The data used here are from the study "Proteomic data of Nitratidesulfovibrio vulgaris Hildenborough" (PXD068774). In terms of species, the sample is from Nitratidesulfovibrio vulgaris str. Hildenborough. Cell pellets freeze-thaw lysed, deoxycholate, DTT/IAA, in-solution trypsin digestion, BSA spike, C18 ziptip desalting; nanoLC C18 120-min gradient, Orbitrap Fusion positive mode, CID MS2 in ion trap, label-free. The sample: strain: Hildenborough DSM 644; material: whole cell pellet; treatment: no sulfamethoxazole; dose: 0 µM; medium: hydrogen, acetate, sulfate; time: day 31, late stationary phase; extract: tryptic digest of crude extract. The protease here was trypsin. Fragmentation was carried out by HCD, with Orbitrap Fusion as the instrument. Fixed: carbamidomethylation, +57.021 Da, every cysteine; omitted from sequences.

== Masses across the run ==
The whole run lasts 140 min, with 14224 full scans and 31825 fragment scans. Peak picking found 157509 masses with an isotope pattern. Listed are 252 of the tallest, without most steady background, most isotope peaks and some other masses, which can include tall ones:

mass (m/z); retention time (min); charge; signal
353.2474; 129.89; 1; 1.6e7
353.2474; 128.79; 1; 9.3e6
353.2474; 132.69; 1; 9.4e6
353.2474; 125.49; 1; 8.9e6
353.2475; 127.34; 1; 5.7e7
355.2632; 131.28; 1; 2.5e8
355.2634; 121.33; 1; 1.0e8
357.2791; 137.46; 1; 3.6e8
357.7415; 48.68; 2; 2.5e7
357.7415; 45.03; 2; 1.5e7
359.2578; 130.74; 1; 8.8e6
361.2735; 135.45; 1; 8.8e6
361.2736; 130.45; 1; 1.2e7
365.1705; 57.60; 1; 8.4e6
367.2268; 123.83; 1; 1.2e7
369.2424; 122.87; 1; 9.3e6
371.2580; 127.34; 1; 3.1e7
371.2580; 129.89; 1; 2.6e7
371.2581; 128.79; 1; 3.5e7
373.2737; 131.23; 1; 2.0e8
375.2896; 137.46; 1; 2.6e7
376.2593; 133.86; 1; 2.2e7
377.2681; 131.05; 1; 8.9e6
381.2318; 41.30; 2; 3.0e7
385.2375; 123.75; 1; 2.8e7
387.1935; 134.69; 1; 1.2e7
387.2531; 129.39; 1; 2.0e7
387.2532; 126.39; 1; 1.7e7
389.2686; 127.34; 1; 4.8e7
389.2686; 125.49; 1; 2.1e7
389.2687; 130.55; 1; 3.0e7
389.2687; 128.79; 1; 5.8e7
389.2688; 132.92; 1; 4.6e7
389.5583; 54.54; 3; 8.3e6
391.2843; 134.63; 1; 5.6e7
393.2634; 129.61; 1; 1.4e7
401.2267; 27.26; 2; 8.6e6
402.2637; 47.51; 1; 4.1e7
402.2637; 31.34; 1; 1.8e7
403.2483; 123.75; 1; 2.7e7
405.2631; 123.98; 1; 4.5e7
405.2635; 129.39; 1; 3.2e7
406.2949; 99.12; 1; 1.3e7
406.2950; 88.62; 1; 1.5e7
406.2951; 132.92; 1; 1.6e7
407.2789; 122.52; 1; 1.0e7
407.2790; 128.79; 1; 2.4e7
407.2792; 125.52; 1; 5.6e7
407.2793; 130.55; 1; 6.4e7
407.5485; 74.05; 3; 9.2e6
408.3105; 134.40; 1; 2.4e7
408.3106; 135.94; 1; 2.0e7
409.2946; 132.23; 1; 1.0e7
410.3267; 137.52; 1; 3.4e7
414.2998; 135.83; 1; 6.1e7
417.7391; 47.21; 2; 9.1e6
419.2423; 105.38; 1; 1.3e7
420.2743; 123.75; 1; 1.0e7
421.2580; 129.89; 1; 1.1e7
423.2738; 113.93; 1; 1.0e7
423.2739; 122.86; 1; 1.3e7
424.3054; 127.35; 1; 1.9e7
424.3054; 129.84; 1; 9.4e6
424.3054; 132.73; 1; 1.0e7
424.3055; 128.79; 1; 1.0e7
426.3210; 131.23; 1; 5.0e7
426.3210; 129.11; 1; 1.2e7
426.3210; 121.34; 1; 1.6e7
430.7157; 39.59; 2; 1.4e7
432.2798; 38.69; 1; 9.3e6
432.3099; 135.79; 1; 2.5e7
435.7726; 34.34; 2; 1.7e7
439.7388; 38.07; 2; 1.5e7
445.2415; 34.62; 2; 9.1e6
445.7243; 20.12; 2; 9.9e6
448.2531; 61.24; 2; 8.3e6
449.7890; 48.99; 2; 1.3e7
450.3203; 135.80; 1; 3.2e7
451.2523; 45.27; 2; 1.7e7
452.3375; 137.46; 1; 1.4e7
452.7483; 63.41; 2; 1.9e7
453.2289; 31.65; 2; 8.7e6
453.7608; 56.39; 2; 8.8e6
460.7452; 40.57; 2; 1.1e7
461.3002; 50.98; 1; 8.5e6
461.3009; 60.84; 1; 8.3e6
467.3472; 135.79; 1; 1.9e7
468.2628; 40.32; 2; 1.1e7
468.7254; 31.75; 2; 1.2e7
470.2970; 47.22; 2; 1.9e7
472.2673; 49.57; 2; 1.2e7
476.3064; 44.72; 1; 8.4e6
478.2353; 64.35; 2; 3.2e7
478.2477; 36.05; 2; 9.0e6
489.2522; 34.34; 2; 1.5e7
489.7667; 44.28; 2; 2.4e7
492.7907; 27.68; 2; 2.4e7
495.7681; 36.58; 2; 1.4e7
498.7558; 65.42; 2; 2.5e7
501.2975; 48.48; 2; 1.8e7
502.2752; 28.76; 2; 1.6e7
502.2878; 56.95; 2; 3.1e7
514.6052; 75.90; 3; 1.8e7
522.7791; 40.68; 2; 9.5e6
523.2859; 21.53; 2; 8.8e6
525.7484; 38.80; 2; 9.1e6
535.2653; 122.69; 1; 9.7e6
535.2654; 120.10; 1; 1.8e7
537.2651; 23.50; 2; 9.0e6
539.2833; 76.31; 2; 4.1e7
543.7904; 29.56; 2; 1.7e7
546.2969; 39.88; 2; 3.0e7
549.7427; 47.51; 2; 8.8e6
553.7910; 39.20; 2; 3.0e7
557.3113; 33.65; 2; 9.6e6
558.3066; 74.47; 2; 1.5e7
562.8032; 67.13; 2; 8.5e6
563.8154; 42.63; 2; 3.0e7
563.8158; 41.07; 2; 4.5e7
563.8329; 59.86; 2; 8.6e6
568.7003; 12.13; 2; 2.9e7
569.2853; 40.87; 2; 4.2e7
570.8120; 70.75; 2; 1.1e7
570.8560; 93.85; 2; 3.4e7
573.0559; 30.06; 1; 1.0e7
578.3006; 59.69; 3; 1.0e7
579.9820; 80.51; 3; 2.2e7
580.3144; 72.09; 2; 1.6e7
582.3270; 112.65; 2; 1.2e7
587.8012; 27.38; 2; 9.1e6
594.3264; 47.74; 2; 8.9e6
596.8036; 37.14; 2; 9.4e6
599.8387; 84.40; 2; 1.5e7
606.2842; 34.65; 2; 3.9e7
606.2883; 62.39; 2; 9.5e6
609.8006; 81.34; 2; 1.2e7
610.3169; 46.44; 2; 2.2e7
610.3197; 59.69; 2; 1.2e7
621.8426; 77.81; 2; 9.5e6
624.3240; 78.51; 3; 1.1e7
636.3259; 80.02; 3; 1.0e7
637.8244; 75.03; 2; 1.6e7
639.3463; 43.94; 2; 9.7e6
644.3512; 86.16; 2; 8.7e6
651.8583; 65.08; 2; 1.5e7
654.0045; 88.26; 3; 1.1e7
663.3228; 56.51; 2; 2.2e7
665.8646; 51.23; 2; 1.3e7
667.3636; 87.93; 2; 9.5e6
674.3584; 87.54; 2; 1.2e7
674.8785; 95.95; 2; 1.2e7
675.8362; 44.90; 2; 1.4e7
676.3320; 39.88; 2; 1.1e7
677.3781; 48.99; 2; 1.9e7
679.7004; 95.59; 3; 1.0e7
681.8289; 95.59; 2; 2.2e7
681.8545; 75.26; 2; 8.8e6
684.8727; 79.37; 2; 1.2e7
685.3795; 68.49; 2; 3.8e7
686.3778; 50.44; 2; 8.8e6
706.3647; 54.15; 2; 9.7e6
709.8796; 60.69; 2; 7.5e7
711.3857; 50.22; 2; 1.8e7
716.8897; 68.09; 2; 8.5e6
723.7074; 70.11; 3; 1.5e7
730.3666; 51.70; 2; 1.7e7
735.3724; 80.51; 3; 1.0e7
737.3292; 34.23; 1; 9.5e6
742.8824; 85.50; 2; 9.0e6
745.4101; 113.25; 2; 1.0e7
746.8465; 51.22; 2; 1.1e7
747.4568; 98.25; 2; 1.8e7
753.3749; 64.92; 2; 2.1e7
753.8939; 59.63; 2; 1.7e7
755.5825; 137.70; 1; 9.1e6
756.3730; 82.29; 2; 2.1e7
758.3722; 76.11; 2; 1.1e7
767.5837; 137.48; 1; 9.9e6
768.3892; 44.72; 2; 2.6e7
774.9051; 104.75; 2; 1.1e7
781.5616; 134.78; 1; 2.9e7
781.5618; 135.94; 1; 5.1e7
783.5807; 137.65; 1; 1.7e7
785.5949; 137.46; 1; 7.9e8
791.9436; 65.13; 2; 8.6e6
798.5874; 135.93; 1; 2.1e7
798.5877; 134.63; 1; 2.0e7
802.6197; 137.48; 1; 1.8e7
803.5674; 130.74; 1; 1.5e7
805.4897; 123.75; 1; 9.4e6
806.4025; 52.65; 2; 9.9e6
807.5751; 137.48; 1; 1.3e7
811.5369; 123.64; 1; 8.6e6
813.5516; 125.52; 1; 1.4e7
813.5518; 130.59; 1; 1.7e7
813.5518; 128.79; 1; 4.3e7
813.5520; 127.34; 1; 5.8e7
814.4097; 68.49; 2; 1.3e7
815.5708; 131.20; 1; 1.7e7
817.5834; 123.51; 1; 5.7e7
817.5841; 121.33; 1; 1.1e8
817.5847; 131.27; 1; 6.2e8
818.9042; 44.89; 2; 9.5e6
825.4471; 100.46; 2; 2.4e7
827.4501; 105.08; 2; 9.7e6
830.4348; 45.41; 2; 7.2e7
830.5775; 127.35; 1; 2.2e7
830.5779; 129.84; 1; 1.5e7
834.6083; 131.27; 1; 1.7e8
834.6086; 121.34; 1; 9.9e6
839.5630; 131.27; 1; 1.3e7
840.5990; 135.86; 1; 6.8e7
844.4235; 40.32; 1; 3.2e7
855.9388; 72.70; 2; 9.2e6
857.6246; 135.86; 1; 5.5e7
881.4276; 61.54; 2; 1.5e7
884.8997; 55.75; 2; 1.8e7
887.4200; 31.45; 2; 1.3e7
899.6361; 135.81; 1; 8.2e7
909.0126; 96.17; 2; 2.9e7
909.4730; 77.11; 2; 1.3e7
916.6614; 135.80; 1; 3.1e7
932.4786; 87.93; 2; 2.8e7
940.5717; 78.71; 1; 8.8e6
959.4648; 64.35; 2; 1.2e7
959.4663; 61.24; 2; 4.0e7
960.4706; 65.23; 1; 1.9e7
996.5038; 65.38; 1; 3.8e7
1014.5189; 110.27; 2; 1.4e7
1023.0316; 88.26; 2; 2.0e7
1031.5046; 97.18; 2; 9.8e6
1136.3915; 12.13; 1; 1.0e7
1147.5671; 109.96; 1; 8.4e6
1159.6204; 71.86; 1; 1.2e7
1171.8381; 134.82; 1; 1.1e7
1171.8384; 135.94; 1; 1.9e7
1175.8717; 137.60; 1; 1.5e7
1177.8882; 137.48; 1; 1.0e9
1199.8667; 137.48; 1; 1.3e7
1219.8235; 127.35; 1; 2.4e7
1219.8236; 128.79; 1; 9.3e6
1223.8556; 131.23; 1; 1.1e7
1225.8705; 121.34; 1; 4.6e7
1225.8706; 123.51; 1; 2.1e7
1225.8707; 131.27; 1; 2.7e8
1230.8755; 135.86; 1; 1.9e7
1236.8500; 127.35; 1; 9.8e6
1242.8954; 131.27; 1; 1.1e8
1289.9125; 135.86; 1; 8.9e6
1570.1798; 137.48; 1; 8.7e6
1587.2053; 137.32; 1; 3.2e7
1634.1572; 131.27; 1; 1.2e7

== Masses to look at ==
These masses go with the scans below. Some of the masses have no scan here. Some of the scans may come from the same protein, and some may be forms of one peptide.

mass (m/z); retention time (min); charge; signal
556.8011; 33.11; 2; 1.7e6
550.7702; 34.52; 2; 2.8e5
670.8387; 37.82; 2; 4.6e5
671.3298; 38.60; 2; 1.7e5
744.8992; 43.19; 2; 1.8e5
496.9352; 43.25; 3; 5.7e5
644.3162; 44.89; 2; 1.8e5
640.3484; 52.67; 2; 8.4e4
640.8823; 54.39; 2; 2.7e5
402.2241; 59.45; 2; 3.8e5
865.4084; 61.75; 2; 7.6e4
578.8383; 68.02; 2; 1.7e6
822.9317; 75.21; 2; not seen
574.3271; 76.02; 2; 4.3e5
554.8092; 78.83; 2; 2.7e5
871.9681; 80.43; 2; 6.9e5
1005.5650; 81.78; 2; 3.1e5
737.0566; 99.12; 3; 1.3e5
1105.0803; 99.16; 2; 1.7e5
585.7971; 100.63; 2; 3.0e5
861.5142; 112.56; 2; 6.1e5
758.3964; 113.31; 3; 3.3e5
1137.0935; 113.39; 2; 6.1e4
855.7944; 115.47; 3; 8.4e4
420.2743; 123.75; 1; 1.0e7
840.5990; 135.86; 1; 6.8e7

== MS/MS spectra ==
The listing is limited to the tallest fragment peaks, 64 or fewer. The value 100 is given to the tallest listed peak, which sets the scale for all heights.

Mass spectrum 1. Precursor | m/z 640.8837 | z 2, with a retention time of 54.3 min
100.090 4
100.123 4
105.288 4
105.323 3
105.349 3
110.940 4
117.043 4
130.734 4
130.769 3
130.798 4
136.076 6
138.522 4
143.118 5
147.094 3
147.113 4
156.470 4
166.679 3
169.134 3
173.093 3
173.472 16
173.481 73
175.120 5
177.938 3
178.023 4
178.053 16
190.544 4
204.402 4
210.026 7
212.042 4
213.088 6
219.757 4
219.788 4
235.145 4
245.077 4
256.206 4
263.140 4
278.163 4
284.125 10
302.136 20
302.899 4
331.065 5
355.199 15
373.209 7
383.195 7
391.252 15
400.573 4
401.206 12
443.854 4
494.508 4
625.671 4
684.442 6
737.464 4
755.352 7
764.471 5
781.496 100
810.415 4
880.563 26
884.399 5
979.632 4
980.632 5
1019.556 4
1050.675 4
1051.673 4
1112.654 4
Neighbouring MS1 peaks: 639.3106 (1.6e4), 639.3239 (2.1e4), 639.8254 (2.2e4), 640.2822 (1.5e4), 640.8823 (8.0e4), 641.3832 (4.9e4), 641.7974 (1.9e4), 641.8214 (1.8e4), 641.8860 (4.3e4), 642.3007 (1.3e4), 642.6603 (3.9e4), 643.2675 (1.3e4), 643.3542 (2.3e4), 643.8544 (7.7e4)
Proposed peptide: ETAVVPPVITVR
Match confidence: 0.99
From: TadE-like domain-containing protein (DVU_3342, Q725T2)
What each peak is: y1 (175.120), y6 (684.442), y7 (781.496), y7 2+ (391.252), y8 (880.563), y9 (979.632), y10 (1050.675), b3 (302.136), b4 (401.206), y7-NH3 (764.471), b2-H2O (213.088), b3-H2O (284.125), b4-H2O (383.195), a4 (373.209), internal-TA (173.093), y10 isotope (1051.673)

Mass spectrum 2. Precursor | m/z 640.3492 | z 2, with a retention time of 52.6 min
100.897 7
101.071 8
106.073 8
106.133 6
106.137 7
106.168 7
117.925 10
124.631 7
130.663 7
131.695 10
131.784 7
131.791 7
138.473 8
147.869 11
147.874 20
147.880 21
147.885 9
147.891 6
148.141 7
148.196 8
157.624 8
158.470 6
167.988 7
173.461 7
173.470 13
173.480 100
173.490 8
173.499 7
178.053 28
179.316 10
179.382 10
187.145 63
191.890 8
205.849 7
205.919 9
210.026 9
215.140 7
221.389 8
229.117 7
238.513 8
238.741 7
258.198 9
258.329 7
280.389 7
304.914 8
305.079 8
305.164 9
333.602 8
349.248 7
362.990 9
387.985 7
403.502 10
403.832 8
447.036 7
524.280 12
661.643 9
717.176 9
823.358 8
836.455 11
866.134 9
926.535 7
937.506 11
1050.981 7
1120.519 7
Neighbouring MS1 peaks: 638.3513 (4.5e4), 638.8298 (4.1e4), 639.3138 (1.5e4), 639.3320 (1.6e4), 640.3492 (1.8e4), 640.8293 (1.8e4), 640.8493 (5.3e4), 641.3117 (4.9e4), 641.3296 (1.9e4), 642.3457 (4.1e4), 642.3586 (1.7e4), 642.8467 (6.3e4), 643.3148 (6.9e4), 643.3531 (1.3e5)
Proposed peptide: TIQTLNELYGK
Match confidence: 0.90
From: Phosphate acetyltransferase (pta, Q726S7)
What each peak is: y5 2+ (305.164), y7 (836.455), y8 (937.506), b2 (215.140), y9-H2O 2+ (524.280), a2 (187.145), imm Q (101.071)

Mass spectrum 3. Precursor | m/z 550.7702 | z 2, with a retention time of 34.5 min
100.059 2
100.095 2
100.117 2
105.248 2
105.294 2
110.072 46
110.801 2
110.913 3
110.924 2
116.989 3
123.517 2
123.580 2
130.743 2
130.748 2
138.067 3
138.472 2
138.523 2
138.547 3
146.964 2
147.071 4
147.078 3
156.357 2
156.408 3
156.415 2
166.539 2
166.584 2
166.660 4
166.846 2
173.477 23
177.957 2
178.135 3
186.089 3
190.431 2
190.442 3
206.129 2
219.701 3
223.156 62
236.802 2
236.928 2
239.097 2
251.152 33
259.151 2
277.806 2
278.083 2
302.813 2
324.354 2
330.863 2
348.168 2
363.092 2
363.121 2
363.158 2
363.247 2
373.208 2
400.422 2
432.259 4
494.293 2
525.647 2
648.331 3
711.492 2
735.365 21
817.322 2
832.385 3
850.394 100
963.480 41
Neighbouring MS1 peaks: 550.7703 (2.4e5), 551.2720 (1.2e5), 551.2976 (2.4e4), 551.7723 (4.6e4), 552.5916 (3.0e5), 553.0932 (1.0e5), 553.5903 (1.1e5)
Proposed peptide: HIDSSELGSR
Match confidence: 0.99
From: Phosphate acetyltransferase (pta, Q726S7)
What each peak is: y4 (432.259), y6 (648.331), y7 (735.365), y8 (850.394), y9 (963.480), b2 (251.152), y8-H2O (832.385), b3-H2O (348.168), a2 (223.156), imm H (110.072)

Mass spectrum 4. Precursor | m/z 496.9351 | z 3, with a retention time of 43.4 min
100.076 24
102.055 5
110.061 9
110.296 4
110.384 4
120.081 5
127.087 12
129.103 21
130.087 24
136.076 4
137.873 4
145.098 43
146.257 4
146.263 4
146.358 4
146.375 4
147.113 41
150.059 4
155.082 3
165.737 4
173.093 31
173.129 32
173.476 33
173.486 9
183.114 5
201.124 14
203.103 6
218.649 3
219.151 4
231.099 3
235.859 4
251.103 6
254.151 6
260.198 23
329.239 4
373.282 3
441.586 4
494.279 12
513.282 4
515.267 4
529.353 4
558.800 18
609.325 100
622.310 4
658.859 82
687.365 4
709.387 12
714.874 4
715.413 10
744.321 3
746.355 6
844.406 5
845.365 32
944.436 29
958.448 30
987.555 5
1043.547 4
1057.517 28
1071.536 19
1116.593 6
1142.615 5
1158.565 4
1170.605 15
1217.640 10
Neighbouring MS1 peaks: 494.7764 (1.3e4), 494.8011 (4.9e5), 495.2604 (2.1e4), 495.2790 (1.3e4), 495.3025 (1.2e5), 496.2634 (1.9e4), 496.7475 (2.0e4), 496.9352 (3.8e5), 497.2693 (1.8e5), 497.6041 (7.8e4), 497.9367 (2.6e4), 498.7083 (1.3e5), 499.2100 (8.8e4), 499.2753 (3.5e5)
Proposed peptide: ATVTEAEREEIIK
Match confidence: 0.99
From: Phosphate acetyltransferase (pta, Q726S7)
What each peak is: y1 (147.113), y2 (260.198), y3 (373.282), y8 (987.555), y8 2+ (494.279), y9 (1116.593), y9 2+ (558.800), y10 (1217.640), y10 2+ (609.325), y11 2+ (658.859), y12 2+ (709.387), b2 (173.093), y1-H2O (129.103), y1-NH3 (130.087), b2-H2O (155.082), b3-H2O (254.151), a2 (145.098), internal-TV-CO (173.129), internal-TV-H2O (183.114), internal-TV (201.124), internal-TE-CO (203.103), internal-TE (231.099), imm E (102.055)

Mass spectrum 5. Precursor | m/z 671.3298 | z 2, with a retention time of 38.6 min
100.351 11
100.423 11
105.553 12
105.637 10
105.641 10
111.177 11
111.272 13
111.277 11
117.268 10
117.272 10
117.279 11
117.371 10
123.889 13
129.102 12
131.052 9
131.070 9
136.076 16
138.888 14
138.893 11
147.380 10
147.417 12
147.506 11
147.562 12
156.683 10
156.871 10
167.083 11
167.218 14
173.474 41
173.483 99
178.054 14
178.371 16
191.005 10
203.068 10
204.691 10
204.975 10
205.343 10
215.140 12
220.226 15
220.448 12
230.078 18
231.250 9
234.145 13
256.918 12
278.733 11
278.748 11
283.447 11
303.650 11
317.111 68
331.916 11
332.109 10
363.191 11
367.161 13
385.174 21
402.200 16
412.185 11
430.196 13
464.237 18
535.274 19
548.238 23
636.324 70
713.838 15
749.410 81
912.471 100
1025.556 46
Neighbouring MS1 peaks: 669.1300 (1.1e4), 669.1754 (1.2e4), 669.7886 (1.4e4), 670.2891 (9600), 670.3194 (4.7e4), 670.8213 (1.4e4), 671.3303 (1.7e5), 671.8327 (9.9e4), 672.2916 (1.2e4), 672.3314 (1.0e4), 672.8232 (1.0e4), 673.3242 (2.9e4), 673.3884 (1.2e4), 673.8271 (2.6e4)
Proposed peptide: SN(+0.98)NLYITATESK
Match confidence: 0.95
From: Phosphate acetyltransferase (pta, Q726S7)
What each peak is: y2 (234.145), y3 (363.191), y4 (464.237), y5 (535.274), y6 (636.324), y7 (749.410), y8 (912.471), y9 (1025.556), b2 (203.068), b3 (317.111), b4 (430.196), y1-H2O (129.102), b4-H2O (412.185), a4 (402.200), imm Y (136.076)

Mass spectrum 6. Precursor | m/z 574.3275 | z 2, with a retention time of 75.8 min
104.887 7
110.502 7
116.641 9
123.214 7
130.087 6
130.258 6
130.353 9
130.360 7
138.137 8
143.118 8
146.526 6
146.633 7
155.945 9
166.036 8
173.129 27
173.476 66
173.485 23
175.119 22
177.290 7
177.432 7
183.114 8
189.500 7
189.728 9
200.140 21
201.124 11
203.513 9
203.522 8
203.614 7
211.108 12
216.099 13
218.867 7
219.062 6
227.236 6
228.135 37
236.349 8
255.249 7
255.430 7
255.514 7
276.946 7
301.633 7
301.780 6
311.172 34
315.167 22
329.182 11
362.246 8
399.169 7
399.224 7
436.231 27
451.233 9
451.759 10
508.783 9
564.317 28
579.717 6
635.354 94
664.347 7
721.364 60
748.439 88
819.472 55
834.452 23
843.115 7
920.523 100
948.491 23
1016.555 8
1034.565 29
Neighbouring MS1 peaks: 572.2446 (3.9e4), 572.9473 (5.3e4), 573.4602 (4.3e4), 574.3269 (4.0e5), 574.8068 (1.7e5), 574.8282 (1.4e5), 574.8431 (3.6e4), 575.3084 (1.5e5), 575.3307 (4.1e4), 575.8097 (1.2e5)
Proposed peptide: INTALALFER
Match confidence: 0.99
From: Phosphate acetyltransferase (pta, Q726S7)
What each peak is: y1 (175.119), y3 (451.233), y4 (564.317), y5 (635.354), y6 (748.439), y7 (819.472), y8 (920.523), y9 (1034.565), b2 (228.135), b3 (329.182), y8-H2O 2+ (451.759), y9-H2O (1016.555), y9-H2O 2+ (508.783), b2-NH3 (211.108), b3-H2O (311.172), a2 (200.140), internal-NT (216.099)

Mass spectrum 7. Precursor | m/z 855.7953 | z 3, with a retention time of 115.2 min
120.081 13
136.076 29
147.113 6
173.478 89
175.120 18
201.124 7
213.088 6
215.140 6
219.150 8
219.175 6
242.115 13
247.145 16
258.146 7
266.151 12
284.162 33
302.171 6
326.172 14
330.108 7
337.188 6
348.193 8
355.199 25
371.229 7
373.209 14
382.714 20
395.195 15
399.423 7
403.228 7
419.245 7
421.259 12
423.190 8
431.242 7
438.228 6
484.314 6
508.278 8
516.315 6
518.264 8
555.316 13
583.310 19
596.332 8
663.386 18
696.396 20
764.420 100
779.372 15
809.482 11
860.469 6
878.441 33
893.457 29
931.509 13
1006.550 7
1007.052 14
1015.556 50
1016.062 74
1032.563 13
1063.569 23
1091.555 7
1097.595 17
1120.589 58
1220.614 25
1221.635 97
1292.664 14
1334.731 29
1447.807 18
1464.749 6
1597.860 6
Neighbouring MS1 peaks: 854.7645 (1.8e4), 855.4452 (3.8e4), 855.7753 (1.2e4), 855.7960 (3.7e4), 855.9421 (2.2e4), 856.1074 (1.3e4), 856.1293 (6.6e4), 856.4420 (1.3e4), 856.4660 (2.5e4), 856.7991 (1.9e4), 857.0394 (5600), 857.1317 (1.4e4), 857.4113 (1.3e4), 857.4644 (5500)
Proposed peptide: LSTAYPDISGLLLTGGLEPAANVHR
Match confidence: 0.99
From: Phosphate acetyltransferase (pta, Q726S7)
What each peak is: y1 (175.120), y5 (596.332), y7 (764.420), y7 2+ (382.714), y8 (893.457), y9 (1006.550), y10 (1063.569), y11 (1120.589), y12 (1221.635), y13 (1334.731), y14 (1447.807), y20 2+ (1015.556), b2 (201.124), b3 (302.171), b4 (373.209), y8-H2O 2+ (438.228), y20-NH3 2+ (1007.052), b3-H2O (284.162), b4-H2O (355.199), b5-H2O (518.264), internal-PD (213.088), internal-LT (215.140), internal-ISG (258.146), internal-PDI (326.172), internal-ISGL (371.229), internal-STAY (423.190), internal-PDISGL (583.310), imm Y (136.076), y20 2+ isotope (1016.062)

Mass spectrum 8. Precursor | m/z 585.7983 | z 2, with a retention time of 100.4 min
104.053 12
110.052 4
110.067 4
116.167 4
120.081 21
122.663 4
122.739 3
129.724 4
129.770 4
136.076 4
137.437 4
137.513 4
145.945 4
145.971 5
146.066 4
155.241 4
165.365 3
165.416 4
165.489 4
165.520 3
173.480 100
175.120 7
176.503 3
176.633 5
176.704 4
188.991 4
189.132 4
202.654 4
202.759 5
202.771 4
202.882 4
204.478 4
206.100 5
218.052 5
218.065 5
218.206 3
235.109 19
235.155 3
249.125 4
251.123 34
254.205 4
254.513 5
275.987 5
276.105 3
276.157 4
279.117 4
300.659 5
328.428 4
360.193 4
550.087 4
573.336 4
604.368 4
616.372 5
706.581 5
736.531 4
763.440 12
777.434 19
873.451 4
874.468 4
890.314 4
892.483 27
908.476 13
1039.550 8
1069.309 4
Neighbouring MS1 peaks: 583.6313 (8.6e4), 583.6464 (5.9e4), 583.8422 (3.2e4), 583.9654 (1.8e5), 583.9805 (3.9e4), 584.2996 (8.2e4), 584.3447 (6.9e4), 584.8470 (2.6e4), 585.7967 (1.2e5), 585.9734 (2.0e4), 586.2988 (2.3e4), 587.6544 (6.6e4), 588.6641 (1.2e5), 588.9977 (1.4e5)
Proposed peptide: MFEFNLIEK
Match confidence: 0.99
From: Phosphate acetyltransferase (pta, Q726S7)
What each peak is: y2 (276.157), y5 (616.372), y6 (763.440), y7 (892.483), y8 (1039.550), b2 (279.117), y7-H2O (874.468), a2 (251.123), imm M (104.053), imm F (120.081)

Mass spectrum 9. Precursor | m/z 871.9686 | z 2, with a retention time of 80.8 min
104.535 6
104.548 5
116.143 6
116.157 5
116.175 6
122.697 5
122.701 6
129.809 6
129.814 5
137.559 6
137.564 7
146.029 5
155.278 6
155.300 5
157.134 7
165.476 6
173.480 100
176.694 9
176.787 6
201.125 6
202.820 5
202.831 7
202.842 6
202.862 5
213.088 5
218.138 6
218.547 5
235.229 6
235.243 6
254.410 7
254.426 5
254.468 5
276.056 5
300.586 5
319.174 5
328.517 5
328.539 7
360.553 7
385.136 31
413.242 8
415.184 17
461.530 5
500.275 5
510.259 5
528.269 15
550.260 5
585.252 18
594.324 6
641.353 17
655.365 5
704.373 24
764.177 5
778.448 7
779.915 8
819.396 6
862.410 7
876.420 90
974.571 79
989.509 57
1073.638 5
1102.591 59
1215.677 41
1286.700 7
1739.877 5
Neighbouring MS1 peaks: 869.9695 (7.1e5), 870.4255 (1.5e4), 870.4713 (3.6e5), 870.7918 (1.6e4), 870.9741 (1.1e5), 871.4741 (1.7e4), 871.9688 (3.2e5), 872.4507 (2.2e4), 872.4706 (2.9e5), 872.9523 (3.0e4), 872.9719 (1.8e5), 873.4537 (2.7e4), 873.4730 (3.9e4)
Proposed peptide: EVADIILLGDANTVGSR
Match confidence: 0.99
From: Phosphate acetyltransferase (pta, Q726S7)
What each peak is: y3 (319.174), y7 (704.373), y8 (819.396), y9 (876.420), y10 (989.509), y11 (1102.591), y12 (1215.677), b4 (415.184), b5 (528.269), b6 (641.353), b5-H2O (510.259), a2 (201.125), a5 (500.275), internal-ADII (413.242)

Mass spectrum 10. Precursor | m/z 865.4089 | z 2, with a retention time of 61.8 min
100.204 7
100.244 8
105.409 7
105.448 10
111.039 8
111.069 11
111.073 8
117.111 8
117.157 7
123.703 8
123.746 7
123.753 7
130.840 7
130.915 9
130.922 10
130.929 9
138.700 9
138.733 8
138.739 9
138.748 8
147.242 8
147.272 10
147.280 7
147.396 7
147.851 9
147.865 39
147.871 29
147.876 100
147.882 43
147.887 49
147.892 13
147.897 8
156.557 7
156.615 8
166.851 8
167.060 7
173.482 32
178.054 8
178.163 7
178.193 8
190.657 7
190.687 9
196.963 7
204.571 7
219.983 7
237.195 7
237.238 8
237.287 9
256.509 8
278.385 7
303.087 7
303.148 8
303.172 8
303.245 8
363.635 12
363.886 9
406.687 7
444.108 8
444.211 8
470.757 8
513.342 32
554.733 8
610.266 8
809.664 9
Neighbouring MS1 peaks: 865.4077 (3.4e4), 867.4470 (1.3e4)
Proposed peptide: no confident match

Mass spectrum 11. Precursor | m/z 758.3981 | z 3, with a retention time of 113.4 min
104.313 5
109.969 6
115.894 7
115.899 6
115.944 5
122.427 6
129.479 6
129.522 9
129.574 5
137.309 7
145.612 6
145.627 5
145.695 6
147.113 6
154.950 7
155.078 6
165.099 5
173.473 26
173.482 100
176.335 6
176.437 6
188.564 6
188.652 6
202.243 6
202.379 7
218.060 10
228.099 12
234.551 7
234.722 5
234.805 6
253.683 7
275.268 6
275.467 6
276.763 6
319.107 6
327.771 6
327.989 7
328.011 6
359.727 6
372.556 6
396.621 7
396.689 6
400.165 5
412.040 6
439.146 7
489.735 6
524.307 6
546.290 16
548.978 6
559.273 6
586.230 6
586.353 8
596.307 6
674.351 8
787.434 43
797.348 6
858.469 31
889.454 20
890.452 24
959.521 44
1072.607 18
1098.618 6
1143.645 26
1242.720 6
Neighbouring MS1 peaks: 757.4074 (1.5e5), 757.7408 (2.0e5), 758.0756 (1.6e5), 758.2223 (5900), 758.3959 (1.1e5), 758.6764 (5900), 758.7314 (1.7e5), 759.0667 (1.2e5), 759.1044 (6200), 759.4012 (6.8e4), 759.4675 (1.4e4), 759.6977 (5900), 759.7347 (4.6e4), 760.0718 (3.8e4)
Proposed peptide: GCTVADIVNTVAITAIQAQAEK
Match confidence: 0.99
From: Phosphate acetyltransferase (pta, Q726S7)
What each peak is: y1 (147.113), y5 (546.290), y6 (674.351), y7 (787.434), y8 (858.469), y9 (959.521), y10 (1072.607), y11 (1143.645), y12 (1242.720), b2 (218.060), b3 (319.107), y2-H2O 2+ (129.574), b4-H2O (400.165), b6-H2O (586.230)

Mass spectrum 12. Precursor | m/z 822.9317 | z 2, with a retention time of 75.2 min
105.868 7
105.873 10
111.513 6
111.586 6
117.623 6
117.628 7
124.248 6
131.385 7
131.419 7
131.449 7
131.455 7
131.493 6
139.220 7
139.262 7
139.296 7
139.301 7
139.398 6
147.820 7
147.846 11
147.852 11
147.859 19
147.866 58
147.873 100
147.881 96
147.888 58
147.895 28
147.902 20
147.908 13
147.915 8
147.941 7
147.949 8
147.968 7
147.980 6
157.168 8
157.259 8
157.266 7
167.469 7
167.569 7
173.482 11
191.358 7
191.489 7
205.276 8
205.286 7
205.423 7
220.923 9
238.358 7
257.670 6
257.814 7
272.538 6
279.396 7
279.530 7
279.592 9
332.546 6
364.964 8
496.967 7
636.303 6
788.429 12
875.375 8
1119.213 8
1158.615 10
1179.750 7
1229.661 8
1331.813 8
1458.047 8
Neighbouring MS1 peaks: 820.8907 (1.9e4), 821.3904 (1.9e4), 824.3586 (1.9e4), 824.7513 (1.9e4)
Proposed peptide: NTTVAAAVEAAETGALR
Match confidence: 0.60
From: TadE-like domain-containing protein (DVU_3342, Q725T2), if the peptide is right
What each peak is: y8 (788.429), y12 (1158.615), y13 (1229.661)

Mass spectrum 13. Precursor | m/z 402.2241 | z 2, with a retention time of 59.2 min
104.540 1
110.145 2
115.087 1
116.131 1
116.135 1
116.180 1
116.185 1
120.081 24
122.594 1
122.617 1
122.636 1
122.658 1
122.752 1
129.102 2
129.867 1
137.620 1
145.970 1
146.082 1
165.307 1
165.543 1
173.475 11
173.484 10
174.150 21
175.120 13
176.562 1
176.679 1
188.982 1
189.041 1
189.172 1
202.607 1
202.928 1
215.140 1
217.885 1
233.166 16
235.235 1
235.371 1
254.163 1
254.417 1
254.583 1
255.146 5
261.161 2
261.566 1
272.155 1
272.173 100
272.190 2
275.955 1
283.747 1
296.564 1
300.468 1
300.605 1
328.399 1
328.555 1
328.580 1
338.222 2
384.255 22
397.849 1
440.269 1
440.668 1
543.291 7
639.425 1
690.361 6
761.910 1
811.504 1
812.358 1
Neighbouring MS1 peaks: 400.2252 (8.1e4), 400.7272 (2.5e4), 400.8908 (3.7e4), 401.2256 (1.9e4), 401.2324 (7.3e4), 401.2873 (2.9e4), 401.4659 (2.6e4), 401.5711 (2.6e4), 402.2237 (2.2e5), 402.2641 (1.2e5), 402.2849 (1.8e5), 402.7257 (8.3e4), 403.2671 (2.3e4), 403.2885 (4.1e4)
Proposed peptide: IFGVDPR
Match confidence: 0.80
From: Phosphate acetyltransferase (pta, Q726S7), if the peptide is right
What each peak is: y1 (175.120), y2 (272.173), y5 (543.291), y6 (690.361), b2 (261.161), y2-H2O (254.163), y2-NH3 (255.146), a2 (233.166), imm F (120.081)

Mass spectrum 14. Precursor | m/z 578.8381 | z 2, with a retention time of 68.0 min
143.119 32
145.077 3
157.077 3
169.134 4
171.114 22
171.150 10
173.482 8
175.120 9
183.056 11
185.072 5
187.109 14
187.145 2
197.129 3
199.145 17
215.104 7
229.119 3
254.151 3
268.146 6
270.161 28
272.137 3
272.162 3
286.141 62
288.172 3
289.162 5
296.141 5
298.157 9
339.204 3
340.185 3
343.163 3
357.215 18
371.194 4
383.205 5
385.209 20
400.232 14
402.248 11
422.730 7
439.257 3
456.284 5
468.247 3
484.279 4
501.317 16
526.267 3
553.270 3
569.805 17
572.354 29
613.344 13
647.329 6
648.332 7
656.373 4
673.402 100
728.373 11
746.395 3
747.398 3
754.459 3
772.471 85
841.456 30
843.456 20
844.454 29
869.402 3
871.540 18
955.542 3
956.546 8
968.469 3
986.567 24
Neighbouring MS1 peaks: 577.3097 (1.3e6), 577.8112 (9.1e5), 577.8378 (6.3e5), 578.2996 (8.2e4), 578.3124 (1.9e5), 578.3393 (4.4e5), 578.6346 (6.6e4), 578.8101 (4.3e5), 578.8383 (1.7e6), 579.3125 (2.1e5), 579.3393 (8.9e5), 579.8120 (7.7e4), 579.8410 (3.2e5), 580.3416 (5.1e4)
Proposed peptide: GLDVVTAVINR
Match confidence: 0.99
From: Phosphate acetyltransferase (pta, Q726S7)
What each peak is: y1 (175.120), y2 (289.162), y3 (402.248), y4 (501.317), y5 (572.354), y6 (673.402), y7 (772.471), y8 (871.540), y9 (986.567), b2 (171.114), b3 (286.141), b4 (385.209), b5 (484.279), y2-NH3 (272.137), y7-H2O (754.459), a2 (143.119), a4 (357.215), a5 (456.284), internal-VV-CO (171.150), internal-DV-CO (187.109), internal-VV (199.145), internal-DV (215.104), internal-LD (229.119), internal-VTA-H2O (254.151), internal-VTA (272.162)

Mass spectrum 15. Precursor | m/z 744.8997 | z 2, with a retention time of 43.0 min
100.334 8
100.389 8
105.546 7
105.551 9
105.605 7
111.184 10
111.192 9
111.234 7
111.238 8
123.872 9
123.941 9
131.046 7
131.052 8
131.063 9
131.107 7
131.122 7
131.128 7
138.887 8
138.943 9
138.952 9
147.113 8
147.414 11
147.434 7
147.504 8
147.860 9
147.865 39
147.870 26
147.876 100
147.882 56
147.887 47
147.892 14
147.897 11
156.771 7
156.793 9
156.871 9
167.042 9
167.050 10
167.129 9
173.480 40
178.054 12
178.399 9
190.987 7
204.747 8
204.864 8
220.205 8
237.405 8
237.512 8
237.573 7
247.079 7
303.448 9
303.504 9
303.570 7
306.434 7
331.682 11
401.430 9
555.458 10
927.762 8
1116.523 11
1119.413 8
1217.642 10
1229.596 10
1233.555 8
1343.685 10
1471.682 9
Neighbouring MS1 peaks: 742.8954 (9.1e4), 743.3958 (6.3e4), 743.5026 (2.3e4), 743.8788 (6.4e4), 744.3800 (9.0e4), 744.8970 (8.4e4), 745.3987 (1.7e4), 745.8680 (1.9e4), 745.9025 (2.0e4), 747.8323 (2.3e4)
Proposed peptide: ATVTEAEREEIIK
Match confidence: 0.90
From: Phosphate acetyltransferase (pta, Q726S7)
What each peak is: y1 (147.113), y10 (1217.642), b10 (1116.523), b11 (1229.596)

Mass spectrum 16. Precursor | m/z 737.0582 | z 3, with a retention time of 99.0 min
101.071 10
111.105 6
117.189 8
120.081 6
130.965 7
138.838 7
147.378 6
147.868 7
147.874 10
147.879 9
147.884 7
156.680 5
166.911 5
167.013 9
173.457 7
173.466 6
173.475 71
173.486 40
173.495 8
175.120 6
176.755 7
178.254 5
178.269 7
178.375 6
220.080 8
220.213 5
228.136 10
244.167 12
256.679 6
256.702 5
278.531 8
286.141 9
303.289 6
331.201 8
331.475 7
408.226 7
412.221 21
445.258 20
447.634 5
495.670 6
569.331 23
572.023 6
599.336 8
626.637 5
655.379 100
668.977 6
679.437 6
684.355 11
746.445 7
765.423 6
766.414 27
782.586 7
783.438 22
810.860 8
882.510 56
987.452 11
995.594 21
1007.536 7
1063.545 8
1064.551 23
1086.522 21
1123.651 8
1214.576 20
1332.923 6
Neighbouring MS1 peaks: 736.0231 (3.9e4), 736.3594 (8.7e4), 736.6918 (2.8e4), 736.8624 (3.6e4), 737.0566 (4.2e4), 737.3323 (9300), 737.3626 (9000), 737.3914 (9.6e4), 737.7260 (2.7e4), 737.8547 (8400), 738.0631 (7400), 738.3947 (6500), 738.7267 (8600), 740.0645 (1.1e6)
Proposed peptide: IGDLGLDMDGVQIVQPNLSPK
Match confidence: 0.99
From: Phosphate acetyltransferase (pta, Q726S7)
What each peak is: y2 (244.167), y3 (331.201), y6 (655.379), y7 (783.438), y8 (882.510), y9 (995.594), y10 (1123.651), b3 (286.141), b6 (569.331), b7 (684.355), b10 (987.452), b11 (1086.522), b12 (1214.576), y7-H2O (765.423), y7-NH3 (766.414), internal-VQ (228.136), internal-PNLS (412.221), imm Q (101.071)

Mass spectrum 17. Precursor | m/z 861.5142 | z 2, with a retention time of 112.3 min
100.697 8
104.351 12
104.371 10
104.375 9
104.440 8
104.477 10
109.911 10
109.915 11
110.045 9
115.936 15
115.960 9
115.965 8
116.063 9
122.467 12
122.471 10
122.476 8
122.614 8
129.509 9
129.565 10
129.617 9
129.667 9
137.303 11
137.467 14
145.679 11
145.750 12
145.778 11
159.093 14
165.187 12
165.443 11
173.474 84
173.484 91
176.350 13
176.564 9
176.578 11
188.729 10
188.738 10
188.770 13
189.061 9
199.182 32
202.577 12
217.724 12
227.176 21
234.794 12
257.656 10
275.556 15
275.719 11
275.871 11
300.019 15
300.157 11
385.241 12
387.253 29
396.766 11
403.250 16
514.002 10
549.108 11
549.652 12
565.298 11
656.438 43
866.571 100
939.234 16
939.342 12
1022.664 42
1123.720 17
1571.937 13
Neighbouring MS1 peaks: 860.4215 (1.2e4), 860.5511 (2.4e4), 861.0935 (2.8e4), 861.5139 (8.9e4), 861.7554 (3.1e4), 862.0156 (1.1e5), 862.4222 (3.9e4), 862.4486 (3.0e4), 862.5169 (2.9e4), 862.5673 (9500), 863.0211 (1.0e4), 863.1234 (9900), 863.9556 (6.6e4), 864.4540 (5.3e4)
Proposed peptide: LIEGWTGVPIPILSVK
Match confidence: 0.90
From: Phosphate acetyltransferase (pta, Q726S7)
What each peak is: y6 (656.438), y8 (866.571), y10 (1022.664), y11 (1123.720), b2 (227.176), a2 (199.182), internal-IEG (300.157), imm W (159.093)

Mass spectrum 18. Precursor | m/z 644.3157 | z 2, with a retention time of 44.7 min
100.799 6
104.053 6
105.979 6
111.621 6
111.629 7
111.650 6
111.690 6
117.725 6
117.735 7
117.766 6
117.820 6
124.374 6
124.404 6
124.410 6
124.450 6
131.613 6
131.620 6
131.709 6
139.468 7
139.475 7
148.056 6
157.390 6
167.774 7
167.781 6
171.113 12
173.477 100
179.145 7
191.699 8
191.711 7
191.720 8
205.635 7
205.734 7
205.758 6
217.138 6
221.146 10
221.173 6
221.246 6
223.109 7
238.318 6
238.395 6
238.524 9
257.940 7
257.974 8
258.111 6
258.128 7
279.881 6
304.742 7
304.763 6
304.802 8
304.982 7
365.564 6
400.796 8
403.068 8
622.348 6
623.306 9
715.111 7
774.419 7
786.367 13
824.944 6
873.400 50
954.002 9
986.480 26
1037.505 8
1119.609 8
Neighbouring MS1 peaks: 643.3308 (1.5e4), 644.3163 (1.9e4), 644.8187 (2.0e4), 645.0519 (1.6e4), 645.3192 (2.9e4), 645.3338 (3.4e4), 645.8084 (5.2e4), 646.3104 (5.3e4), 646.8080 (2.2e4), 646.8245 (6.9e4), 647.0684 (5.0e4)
Proposed peptide: VAMLSYSTGSSGK
Match confidence: 0.90
From: Phosphate acetyltransferase (pta, Q726S7)
What each peak is: y7 (623.306), y8 (786.367), y9 (873.400), y10 (986.480), b2 (171.113), imm M (104.053)

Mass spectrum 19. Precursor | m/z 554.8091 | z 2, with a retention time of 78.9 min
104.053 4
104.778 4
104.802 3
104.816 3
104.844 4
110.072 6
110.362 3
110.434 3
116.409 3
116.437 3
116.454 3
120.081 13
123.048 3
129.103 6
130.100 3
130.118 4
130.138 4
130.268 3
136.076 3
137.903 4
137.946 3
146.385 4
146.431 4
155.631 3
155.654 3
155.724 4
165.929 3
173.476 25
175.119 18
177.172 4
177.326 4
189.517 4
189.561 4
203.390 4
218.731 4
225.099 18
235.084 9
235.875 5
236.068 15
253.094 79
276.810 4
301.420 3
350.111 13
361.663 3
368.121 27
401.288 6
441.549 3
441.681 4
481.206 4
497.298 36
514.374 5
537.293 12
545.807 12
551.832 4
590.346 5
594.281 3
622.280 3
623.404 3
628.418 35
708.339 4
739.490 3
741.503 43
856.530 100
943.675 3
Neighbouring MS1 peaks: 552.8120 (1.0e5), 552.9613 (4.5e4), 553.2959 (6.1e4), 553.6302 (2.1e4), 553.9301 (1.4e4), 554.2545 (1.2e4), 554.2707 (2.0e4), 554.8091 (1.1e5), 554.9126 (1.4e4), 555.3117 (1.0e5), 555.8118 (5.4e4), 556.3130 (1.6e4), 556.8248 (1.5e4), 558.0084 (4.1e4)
Proposed peptide: DHDINLILR
Match confidence: 0.99
From: Phosphate acetyltransferase (pta, Q726S7)
What each peak is: y1 (175.119), y3 (401.288), y4 (514.374), y5 (628.418), y6 (741.503), y7 (856.530), y8 2+ (497.298), b2 (253.094), b3 (368.121), b4 (481.206), b6 (708.339), b2-H2O (235.084), b3-H2O (350.111), a2 (225.099), p-H2O 2+ (545.807), imm H (110.072)

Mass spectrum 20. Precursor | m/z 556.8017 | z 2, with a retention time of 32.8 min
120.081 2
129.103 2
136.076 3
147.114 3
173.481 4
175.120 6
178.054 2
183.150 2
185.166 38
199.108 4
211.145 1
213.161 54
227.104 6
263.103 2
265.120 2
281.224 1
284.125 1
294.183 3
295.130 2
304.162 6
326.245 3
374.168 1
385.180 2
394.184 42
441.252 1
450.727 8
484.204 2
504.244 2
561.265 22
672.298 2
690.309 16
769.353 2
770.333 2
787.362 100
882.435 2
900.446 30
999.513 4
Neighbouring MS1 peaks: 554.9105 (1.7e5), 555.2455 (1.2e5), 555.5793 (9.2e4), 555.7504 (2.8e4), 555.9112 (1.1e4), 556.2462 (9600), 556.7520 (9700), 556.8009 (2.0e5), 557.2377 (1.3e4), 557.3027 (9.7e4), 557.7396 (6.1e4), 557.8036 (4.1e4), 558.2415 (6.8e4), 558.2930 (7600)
Proposed peptide: IVLPEGAEER
Match confidence: 0.99
From: Phosphate acetyltransferase (pta, Q726S7)
What each peak is: y1 (175.120), y2 (304.162), y4 (504.244), y5 (561.265), y6 (690.309), y7 (787.362), y7 2+ (394.184), y8 (900.446), y8 2+ (450.727), y9 (999.513), b2 (213.161), b3 (326.245), y6-H2O (672.298), y7-H2O (769.353), y7-NH3 (770.333), y7-H2O 2+ (385.180), y8-H2O (882.435), a2 (185.166), internal-LP-CO (183.150), internal-PE-CO (199.108), internal-LP (211.145), internal-PE (227.104), internal-PEG (284.125), internal-PEGAE (484.204)

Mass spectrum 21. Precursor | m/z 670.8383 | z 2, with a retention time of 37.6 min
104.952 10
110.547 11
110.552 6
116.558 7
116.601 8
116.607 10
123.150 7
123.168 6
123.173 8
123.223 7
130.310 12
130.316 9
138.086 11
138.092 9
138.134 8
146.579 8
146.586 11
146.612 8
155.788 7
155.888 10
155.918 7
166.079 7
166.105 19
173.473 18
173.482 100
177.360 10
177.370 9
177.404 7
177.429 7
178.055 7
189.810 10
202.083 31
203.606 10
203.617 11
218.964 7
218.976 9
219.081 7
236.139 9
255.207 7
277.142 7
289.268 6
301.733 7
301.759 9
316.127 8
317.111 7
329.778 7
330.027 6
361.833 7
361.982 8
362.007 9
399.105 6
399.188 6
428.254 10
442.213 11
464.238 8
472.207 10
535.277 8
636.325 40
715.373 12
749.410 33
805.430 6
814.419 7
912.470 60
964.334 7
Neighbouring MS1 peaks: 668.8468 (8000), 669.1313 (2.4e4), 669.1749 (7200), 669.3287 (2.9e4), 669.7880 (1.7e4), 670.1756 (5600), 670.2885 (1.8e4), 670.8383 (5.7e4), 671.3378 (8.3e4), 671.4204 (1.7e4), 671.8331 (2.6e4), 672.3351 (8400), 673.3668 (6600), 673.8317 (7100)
Relative to scan 5, this peptide measures about 0.98 Da lighter. Recurring here: that scan's y4, y5, y6, y7 and y8. Moved by the same mass: that scan's b2 to 202.083, b3 to 316.127.
Proposed peptide: SNNLYITATESK
Match confidence: 0.99
From: Phosphate acetyltransferase (pta, Q726S7)
What each peak is: y4 (464.238), y5 (535.277), y6 (636.325), y7 (749.410), y8 (912.470), b2 (202.083), b3 (316.127)

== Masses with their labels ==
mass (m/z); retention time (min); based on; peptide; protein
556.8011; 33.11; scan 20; IVLPEGAEER; pta
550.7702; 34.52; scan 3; HIDSSELGSR; pta
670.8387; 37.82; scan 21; SNNLYITATESK; pta
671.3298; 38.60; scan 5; SN(+0.98)NLYITATESK; pta
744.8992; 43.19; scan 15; ATVTEAEREEIIK; pta
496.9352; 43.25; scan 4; ATVTEAEREEIIK; pta
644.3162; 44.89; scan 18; VAMLSYSTGSSGK; pta
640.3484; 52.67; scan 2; TIQTLNELYGK; pta
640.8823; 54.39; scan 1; ETAVVPPVITVR; TadE-like domain-containing protein (Q725T2)
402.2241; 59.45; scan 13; IFGVDPR (uncertain); pta, if the peptide is right
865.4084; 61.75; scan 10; not assigned; -
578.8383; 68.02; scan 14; GLDVVTAVINR; pta
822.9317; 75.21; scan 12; NTTVAAAVEAAETGALR (uncertain); TadE-like domain-containing protein (Q725T2), if the peptide is right
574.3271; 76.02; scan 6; INTALALFER; pta
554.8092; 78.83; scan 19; DHDINLILR; pta
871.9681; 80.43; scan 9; EVADIILLGDANTVGSR; pta
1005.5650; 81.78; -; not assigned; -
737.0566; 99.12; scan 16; IGDLGLDMDGVQIVQPNLSPK; pta
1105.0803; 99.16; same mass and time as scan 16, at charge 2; IGDLGLDMDGVQIVQPNLSPK; pta
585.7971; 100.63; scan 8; MFEFNLIEK; pta
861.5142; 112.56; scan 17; LIEGWTGVPIPILSVK; pta
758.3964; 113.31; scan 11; GCTVADIVNTVAITAIQAQAEK; pta
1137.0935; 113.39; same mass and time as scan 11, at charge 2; GCTVADIVNTVAITAIQAQAEK; pta
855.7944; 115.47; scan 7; LSTAYPDISGLLLTGGLEPAANVHR; pta
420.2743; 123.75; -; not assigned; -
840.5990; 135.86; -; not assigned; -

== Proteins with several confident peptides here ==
- Scans 2, 3, 4, 5, 6, 7, 8, 9, 11, 14, 15, 16, 17, 18, 19, 20 and 21: 15 peptides of Phosphate acetyltransferase (pta, Q726S7). These scans cover residues 2-13, 50-58, 166-189, 280-320, 326-336, 345-364, 377-385, 393-402, 414-451, 573-585 and 680-701 of its 704 residues. Scan 13 may belong here too.